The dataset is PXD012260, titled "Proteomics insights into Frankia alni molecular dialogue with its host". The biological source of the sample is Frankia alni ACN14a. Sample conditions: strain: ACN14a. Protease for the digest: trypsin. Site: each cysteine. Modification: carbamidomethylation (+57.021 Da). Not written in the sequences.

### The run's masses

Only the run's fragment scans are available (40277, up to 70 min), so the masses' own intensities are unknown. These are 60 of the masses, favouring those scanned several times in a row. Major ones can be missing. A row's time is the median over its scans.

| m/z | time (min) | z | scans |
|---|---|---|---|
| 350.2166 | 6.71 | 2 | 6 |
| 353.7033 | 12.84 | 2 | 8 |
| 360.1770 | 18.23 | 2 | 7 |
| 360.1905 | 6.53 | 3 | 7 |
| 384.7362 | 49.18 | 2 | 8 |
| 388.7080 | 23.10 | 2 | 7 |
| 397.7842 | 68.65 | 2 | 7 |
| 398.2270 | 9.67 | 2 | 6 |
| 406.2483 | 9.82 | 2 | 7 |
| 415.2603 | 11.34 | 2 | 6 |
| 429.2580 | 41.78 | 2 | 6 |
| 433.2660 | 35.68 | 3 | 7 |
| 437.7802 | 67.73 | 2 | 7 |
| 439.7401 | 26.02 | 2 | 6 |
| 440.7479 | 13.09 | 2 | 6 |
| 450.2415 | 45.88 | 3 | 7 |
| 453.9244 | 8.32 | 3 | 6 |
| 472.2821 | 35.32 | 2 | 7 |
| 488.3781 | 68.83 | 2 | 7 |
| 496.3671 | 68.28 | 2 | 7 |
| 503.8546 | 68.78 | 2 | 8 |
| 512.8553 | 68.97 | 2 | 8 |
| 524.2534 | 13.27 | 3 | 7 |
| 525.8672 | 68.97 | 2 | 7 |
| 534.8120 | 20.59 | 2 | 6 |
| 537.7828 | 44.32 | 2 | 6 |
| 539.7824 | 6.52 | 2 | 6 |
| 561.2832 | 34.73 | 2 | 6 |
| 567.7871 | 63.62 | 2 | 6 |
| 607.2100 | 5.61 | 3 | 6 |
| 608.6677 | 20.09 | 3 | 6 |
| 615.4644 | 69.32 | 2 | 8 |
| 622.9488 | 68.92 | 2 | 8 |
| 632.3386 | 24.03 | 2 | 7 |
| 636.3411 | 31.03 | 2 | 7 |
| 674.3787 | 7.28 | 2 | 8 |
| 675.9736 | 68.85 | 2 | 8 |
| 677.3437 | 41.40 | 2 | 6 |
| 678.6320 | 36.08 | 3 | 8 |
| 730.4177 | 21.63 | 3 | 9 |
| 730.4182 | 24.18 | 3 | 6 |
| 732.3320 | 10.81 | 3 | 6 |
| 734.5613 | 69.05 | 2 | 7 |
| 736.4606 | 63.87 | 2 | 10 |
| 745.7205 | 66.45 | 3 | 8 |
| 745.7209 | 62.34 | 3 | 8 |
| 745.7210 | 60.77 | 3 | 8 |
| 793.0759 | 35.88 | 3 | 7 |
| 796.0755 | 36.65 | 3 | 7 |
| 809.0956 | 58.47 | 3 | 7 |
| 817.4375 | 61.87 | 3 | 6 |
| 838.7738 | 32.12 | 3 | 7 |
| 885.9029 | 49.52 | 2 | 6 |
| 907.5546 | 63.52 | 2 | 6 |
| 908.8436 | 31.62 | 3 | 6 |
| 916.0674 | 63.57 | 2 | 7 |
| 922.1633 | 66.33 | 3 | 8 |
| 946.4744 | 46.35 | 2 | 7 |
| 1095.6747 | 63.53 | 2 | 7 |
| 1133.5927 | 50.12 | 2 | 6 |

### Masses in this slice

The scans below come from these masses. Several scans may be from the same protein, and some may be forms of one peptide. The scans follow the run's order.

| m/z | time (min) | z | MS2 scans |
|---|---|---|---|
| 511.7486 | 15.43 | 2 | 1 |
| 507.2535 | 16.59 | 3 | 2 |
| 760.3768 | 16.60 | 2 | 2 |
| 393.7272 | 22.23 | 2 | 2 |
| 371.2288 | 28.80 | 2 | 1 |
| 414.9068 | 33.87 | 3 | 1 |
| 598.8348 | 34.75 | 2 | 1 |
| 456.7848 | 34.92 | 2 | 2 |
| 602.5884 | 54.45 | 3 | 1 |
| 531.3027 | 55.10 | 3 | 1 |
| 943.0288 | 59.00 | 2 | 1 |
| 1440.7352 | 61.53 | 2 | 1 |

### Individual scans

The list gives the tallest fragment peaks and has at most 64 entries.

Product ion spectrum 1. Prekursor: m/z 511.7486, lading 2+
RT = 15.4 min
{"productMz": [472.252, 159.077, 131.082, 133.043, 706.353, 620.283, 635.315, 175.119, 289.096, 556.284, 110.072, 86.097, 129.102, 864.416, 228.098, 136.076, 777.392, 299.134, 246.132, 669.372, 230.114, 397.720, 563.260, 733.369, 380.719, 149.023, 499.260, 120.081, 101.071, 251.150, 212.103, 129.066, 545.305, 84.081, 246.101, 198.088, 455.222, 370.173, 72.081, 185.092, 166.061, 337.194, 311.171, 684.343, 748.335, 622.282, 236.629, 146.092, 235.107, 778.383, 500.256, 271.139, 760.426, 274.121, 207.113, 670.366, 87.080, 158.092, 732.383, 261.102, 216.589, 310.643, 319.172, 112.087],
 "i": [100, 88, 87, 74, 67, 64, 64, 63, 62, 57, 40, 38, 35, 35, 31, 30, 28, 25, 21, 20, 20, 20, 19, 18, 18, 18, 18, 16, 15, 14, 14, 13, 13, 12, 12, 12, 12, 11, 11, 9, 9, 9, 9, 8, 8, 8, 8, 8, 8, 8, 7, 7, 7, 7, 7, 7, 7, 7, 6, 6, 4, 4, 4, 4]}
Proposed peptides: {"SASAAYPAER": "very high"}
Protein: Uncharacterized protein (FRAAL1381, Q0RQY3)
Fragment ions:
  112.087 Imm-R-NH3
  131.082 a2+
  136.076 Imm-Y
  158.092 y1-NH3+
  159.077 b2+
  175.119 y1+
  207.113 internal AY-CO
  212.103 internal ASA-H2O
  228.098 b3-H2O+
  230.114 internal ASA
  235.107 internal AY
  299.134 b4-H2O+
  370.173 b5-H2O+
  455.222 y4-NH3+
  472.252 y4+
  635.315 y5+
  706.353 y6+
  777.392 y7+
  864.416 y8+

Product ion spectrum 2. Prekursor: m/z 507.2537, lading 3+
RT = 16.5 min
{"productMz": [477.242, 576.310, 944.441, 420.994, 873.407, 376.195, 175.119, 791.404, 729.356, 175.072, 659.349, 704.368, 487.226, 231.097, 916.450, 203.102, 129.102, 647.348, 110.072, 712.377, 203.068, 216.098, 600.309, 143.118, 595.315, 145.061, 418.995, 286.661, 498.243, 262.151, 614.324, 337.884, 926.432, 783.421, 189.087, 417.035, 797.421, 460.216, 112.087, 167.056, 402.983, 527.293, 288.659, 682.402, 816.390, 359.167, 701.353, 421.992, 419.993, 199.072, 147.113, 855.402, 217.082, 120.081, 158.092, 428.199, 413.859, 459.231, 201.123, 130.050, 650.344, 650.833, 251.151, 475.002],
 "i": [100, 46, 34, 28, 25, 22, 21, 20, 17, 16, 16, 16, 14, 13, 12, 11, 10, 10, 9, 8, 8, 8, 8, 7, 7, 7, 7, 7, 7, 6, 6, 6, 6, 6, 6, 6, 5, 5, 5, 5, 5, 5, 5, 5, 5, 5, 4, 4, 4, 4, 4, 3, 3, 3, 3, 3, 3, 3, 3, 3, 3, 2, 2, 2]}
Proposed peptides: {"DSQRLESGAVTNSR": "very high"}
Protein: Uncharacterized protein (FRAAL2220, Q0RNL7)
Fragment ions:
  112.087 Imm-R-NH3
  145.061 internal SG
  158.092 y1-NH3+
  175.072 a2+
  175.119 y1+
  189.087 internal ES-CO
  199.072 internal ES-H2O
  201.123 internal VT
  203.068 b2+
  216.098 internal SQ
  217.082 internal ES
  262.151 y2+
  288.659 y5++
  359.167 y3-NH3+
  376.195 y3+
  428.199 b8-H2O++
  459.231 y4-H2O+
  460.216 y4-NH3+
  477.242 y4+
  487.226 b4+
  527.293 internal QRLE
  576.310 y5+
  595.315 y11++
  600.309 b5+
  647.348 y6+
  650.344 y12-H2O++
  650.833 y12-NH3++
  659.349 y12++
  704.368 y7+
  729.356 b6+
  791.404 y8+
  816.390 b7+
  855.402 b8-H2O+
  873.407 b8+
  916.450 a9+
  926.432 b9-H2O+
  944.441 b9+

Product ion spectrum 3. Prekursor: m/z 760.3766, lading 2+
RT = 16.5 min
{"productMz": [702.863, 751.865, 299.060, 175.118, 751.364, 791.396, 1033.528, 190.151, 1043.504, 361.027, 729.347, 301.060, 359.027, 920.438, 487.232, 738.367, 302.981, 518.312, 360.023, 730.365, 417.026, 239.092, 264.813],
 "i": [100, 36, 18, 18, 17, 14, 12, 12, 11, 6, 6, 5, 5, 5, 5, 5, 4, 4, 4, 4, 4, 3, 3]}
The same neutral mass as scan 2, in a different charge state and at about the same time. Shared peaks include scan 2's b4+, b6+, y1+ and y8+.
Proposed peptides: {"DSQRLESGAVTNSR": "high"}
Protein: Uncharacterized protein (FRAAL2220, Q0RNL7)
Fragment ions:
  175.118 y1+
  487.232 b4+
  702.863 y13++
  729.347 b6+
  751.364 precursor-H2O++
  751.865 precursor-NH3++
  791.396 y8+
  920.438 y9+
  1033.528 y10+
  1043.504 b10+

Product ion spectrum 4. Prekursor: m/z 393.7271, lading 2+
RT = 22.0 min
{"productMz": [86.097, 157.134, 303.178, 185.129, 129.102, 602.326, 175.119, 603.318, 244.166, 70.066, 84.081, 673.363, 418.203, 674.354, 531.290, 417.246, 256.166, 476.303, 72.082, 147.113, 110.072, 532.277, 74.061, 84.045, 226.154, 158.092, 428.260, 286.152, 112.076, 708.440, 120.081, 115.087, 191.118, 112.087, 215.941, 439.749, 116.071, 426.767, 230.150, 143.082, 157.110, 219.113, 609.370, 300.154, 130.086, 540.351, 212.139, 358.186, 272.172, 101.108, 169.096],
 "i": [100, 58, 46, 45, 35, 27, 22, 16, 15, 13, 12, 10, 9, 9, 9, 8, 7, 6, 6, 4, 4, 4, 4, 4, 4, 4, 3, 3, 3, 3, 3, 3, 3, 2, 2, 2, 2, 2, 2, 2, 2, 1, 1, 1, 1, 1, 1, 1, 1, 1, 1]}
Proposed peptides: {"LAALDQR": "very high"}
Protein: Uncharacterized protein (FRAAL2220, Q0RNL7)
Fragment ions:
  84.045 Imm-Q-NH3
  86.097 Imm-L/I
  112.087 Imm-R-NH3
  115.087 internal AA-CO
  143.082 internal AA
  157.110 y1-H2O+
  157.134 a2+
  158.092 y1-NH3+
  175.119 y1+
  185.129 b2+
  256.166 b3+
  286.152 y2-NH3+
  300.154 internal ALD
  303.178 y2+
  418.203 y3+
  531.290 y4+
  602.326 y5+
  673.363 y6+

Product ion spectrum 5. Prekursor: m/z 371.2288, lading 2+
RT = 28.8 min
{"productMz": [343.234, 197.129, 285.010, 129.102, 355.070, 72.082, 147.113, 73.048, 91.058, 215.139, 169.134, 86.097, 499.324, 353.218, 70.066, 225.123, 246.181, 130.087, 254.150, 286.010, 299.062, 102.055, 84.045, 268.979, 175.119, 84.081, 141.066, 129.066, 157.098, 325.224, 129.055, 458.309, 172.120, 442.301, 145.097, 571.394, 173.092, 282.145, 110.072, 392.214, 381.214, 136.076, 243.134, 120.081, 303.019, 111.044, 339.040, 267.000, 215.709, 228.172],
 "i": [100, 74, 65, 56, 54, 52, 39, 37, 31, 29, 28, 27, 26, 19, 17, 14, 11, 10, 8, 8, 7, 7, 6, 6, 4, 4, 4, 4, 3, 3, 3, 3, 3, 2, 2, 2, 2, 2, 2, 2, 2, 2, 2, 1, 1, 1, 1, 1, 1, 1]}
Proposed peptides: {"ELGVPVK": "very high"}
Protein: Signal recognition particle receptor FtsY (ftsY, Q0RDN9)
Fragment ions:
  70.066 Imm-P
  72.082 Imm-V
  84.045 Imm-E-H2O
  84.081 Imm-K-NH3
  86.097 Imm-L/I
  102.055 a1+
  129.102 y1-H2O+
  130.087 y1-NH3+
  147.113 y1+
  157.098 internal GV
  169.134 internal VP-CO
  197.129 internal VP
  215.139 a2+
  225.123 b2-H2O+
  228.172 y2-H2O+
  243.134 b2+
  246.181 y2+
  254.150 internal GVP
  282.145 b3-H2O+
  325.224 y3-H2O+
  343.234 y3+
  353.218 internal GVPV
  381.214 b4-H2O+
  442.301 y4+
  499.324 y5+

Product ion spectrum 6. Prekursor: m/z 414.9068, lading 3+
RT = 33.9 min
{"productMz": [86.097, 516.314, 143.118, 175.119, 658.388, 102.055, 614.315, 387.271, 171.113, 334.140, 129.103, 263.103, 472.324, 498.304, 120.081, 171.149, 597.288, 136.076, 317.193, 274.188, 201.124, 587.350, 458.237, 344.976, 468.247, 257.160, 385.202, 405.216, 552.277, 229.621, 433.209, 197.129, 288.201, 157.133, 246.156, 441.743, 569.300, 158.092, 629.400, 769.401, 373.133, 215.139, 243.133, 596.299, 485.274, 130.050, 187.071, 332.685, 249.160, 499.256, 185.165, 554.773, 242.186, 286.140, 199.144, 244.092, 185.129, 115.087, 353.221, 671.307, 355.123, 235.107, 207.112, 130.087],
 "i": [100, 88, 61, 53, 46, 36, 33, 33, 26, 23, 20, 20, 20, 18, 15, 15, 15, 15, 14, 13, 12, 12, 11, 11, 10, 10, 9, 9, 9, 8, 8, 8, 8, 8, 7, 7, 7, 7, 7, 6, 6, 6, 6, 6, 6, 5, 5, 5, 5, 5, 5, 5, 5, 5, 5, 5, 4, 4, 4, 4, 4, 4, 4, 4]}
Proposed peptides: {"KLENEIELVR": "very high"}
Protein: Uncharacterized protein (FRAAL2220, Q0RNL7)
Fragment ions:
  86.097 Imm-L/I
  102.055 Imm-E
  158.092 y1-NH3+
  175.119 y1+
  215.139 internal LE-CO
  242.186 b2+
  243.133 internal LE
  244.092 internal EN
  257.160 y2-NH3+
  274.188 y2+
  353.221 b3-H2O+
  355.123 internal ENE-H2O
  373.133 internal ENE
  387.271 y3+
  468.247 b4-NH3+
  485.274 b4+
  498.304 y4-H2O+
  516.314 y4+
  596.299 b5-H2O+
  597.288 b5-NH3+
  614.315 b5+
  629.400 y5+

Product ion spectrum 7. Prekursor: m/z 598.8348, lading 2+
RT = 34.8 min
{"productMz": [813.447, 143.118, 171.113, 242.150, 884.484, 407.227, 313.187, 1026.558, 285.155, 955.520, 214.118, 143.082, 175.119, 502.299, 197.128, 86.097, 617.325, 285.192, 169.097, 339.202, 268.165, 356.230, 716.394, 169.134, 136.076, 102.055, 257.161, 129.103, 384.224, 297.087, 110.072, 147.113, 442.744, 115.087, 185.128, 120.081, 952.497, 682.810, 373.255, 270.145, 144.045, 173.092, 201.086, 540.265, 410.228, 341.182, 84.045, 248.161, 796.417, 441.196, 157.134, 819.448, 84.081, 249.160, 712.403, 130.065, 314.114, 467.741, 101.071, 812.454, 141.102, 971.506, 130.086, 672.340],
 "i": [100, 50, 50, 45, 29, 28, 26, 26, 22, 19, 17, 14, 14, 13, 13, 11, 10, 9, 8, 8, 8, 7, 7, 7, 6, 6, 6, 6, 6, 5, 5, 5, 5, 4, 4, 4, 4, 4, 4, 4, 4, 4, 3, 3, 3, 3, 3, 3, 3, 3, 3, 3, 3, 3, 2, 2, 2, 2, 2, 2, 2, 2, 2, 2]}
Proposed peptides: {"AVAAAPVDEVVR": "very high"}
Protein: Uncharacterized protein (FRAAL2220, Q0RNL7)
Fragment ions:
  84.045 Imm-E-H2O
  102.055 Imm-E
  115.087 internal AA-CO
  141.102 internal AP-CO
  143.082 internal AA
  143.118 a2+
  169.097 internal AP
  169.134 internal PV-CO
  171.113 b2+
  175.119 y1+
  197.128 internal PV
  214.118 internal AAA
  242.150 b3+
  257.161 y2-NH3+
  268.165 internal APV
  285.192 a4+
  313.187 b4+
  339.202 internal AAPV
  356.230 y3-NH3+
  373.255 y3+
  384.224 b5+
  407.227 y7++
  441.196 internal PVDE
  442.744 y8++
  502.299 y4+
  540.265 internal PVDEV
  617.325 y5+
  716.394 y6+
  796.417 y7-NH3+
  813.447 y7+
  884.484 y8+
  955.520 y9+
  1026.558 y10+

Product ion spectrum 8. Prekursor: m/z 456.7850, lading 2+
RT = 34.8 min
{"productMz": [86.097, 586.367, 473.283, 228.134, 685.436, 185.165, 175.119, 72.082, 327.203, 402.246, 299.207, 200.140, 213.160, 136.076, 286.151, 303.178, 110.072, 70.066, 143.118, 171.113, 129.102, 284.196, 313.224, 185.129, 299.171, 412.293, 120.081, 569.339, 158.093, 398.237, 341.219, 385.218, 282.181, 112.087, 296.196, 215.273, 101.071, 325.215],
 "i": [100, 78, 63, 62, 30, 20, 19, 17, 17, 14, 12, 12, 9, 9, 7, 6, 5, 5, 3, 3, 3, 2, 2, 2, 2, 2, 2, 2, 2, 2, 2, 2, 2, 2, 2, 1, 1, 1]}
Proposed peptides: {"GGIVIAVQR": "very high"}
Protein: Signal recognition particle receptor FtsY (ftsY, Q0RDN9)
Fragment ions:
  72.082 Imm-V
  86.097 Imm-L/I
  101.071 Imm-Q
  112.087 Imm-R-NH3
  143.118 internal GI-CO
  158.093 y1-NH3+
  171.113 internal GI
  175.119 y1+
  185.129 internal IA
  185.165 internal IV-CO
  200.140 a3+
  213.160 internal IV
  228.134 b3+
  284.196 internal VIA
  286.151 y2-NH3+
  299.171 internal AVQ
  299.207 a4+
  303.178 y2+
  327.203 b4+
  385.218 y3-NH3+
  402.246 y3+
  473.283 y4+
  569.339 y5-NH3+
  586.367 y5+
  685.436 y6+

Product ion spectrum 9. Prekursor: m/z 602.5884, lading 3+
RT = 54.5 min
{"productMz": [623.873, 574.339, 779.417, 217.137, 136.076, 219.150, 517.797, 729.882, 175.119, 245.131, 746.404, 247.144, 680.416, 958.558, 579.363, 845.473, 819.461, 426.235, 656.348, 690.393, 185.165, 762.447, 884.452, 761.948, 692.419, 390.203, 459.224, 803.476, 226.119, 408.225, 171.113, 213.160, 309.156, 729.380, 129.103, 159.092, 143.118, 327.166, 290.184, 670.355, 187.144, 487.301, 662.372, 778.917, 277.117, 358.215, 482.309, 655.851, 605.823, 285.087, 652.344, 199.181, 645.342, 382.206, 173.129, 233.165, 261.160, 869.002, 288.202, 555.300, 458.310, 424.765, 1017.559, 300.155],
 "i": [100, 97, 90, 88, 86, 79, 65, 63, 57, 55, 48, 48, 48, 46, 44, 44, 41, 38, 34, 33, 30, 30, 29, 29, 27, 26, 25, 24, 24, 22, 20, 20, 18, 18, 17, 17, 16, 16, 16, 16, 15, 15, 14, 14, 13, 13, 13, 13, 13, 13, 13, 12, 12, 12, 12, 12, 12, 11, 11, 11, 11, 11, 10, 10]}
Proposed peptides: no confident match

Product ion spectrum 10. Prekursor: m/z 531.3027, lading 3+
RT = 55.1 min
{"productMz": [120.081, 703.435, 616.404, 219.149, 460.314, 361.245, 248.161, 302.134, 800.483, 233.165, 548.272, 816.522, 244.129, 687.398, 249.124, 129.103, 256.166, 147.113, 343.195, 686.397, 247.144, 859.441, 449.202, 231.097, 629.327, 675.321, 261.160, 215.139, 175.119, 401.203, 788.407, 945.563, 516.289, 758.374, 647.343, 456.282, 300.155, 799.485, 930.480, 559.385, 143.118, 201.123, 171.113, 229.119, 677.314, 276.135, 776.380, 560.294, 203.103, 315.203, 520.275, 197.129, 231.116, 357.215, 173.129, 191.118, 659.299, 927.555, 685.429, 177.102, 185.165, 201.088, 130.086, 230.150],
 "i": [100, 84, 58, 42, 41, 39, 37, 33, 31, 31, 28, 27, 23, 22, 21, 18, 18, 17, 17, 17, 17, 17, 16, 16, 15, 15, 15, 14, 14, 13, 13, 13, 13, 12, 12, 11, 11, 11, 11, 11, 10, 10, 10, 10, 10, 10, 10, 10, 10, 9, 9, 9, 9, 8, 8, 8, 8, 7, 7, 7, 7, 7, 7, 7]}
Proposed peptides: {"VFTEAVELSGVVLTK": "very high"}
Protein: Signal recognition particle receptor FtsY (ftsY, Q0RDN9)
Fragment ions:
  120.081 Imm-F
  129.103 y1-H2O+
  130.086 y1-NH3+
  143.118 internal AV-CO
  147.113 y1+
  171.113 internal AV
  173.129 internal LS-CO
  197.129 internal LT-H2O
  201.088 internal EA
  201.123 internal LS
  203.103 internal TE-CO
  215.139 internal LT
  219.149 a2+
  229.119 internal VE
  230.150 y2-H2O+
  231.097 internal TE
  244.129 internal SGV
  247.144 b2+
  248.161 y2+
  249.124 internal FT
  256.166 internal GVV
  300.155 internal EAV
  302.134 internal TEA
  343.195 internal SGVV
  357.215 internal LSGV
  361.245 y3+
  401.203 internal TEAV
  449.202 internal FTEA
  460.314 y4+
  520.275 a5+
  548.272 b5+
  559.385 y5+
  616.404 y6+
  629.327 b6-H2O+
  647.343 b6+
  685.429 y7-H2O+
  703.435 y7+
  758.374 b7-H2O+
  776.380 b7+
  816.522 y8+
  927.555 y9-H2O+
  945.563 y9+

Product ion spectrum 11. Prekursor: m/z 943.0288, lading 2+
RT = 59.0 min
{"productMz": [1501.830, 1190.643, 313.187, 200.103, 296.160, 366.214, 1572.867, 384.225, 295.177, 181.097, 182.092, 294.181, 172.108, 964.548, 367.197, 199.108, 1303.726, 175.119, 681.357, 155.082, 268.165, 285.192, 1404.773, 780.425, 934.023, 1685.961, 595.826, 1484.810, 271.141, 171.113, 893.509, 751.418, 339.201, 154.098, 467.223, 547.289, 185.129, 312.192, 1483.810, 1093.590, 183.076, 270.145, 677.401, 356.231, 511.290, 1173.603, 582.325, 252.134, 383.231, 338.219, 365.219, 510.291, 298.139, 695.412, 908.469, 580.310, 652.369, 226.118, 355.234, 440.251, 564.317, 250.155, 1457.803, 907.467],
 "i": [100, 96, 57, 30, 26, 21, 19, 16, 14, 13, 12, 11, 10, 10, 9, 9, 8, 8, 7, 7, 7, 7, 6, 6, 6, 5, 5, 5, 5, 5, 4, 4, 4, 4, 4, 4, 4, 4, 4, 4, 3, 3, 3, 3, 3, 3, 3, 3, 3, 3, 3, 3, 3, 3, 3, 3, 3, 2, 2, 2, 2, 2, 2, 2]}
Proposed peptides: {"QALAPTLPEALVTLYER": "very high"}
Protein: Uncharacterized protein (FRAAL2220, Q0RNL7)
Fragment ions:
  171.113 internal PT-CO
  172.108 a2+
  175.119 y1+
  181.097 internal PT-H2O
  182.092 b2-H2O+
  183.076 b2-NH3+
  185.129 internal AL
  199.108 internal PT
  200.103 b2+
  252.134 internal APT-H2O
  270.145 internal APT
  285.192 a3+
  294.181 internal PTL-H2O
  295.177 b3-H2O+
  296.160 b3-NH3+
  298.139 internal PEA
  312.192 internal PTL
  313.187 b3+
  356.231 a4+
  366.214 b4-H2O+
  367.197 b4-NH3+
  383.231 internal LAPT
  384.225 b4+
  467.223 y3+
  510.291 internal PEALV
  564.317 b6-H2O+
  580.310 y4+
  582.325 b6+
  595.826 y10++
  652.369 y11++
  677.401 b7-H2O+
  681.357 y5+
  695.412 b7+
  751.418 y13++
  780.425 y6+
  893.509 y7+
  934.023 precursor-H2O++
  964.548 y8+
  1093.590 y9+
  1190.643 y10+
  1303.726 y11+
  1404.773 y12+
  1483.810 y13-H2O+
  1484.810 y13-NH3+
  1501.830 y13+
  1572.867 y14+
  1685.961 y15+

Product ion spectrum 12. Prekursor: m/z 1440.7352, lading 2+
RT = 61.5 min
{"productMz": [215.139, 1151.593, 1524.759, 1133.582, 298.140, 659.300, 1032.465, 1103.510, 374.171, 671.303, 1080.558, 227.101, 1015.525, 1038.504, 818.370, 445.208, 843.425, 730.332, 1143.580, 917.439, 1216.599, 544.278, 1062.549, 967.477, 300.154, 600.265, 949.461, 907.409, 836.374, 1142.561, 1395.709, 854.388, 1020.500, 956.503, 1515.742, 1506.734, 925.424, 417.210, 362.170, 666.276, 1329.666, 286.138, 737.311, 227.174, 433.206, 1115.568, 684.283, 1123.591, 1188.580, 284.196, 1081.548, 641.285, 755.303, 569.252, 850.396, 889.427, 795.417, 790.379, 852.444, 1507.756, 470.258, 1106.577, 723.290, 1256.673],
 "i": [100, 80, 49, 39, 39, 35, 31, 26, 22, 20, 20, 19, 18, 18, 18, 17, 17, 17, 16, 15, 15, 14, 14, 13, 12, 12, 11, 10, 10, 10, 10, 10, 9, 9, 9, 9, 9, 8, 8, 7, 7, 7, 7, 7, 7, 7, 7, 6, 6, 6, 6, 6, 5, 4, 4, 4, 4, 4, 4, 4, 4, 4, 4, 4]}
Proposed peptides: {"LIGLGEGPDDLAPFEPEAFVDALLGEPV": "high"}
Protein: Signal recognition particle receptor FtsY (ftsY, Q0RDN9)
Fragment ions:
  215.139 y2+
  227.174 b2+
  284.196 b3+
  286.138 internal VDA
  298.140 internal PEA
  300.154 internal LGE
  362.170 internal FVD
  374.171 internal PFE
  433.206 internal AFVD
  445.208 internal APFE
  544.278 internal PEAFV
  600.265 internal PFEPE
  659.300 internal PEAFVD
  671.303 internal PFEPEA
  795.417 y8-H2O+
  852.444 b9+
  949.461 b10-H2O+
  967.477 b10+
  1062.549 b11-H2O+
  1080.558 b11+
  1123.591 a12+
  1133.582 b12-H2O+
  1151.593 b12+
  1395.709 b14+
  1506.734 b15-H2O+
  1524.759 b15+

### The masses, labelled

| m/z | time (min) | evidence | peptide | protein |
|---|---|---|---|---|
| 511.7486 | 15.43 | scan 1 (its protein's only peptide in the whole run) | SASAAYPAER | Uncharacterized protein (Q0RQY3) (rests on one peptide) |
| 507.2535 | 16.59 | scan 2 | DSQRLESGAVTNSR | Uncharacterized protein (Q0RNL7) |
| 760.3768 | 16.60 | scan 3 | DSQRLESGAVTNSR | Uncharacterized protein (Q0RNL7) |
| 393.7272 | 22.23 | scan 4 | LAALDQR | Uncharacterized protein (Q0RNL7) |
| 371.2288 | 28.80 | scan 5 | ELGVPVK | ftsY |
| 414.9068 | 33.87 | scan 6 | KLENEIELVR | Uncharacterized protein (Q0RNL7) |
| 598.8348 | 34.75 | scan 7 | AVAAAPVDEVVR | Uncharacterized protein (Q0RNL7) |
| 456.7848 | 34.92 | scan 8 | GGIVIAVQR | ftsY |
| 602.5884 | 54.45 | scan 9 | unknown | - |
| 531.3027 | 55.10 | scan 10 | VFTEAVELSGVVLTK | ftsY |
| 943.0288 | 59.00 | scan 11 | QALAPTLPEALVTLYER | Uncharacterized protein (Q0RNL7) |
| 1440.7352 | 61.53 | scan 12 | LIGLGEGPDDLAPFEPEAFVDALLGEPV | ftsY |

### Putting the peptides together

- Scans 2, 3, 4, 6, 7 and 11: 5 peptides of Uncharacterized protein (FRAAL2220, Q0RNL7). These scans cover residues 67-76, 82-95, 132-138, 172-188 and 220-231 of its 247 residues.
- Scans 5, 8, 10 and 12: 4 peptides of Signal recognition particle receptor FtsY (ftsY, Q0RDN9). These scans cover residues 358-372 and 379-422 of its 422 residues.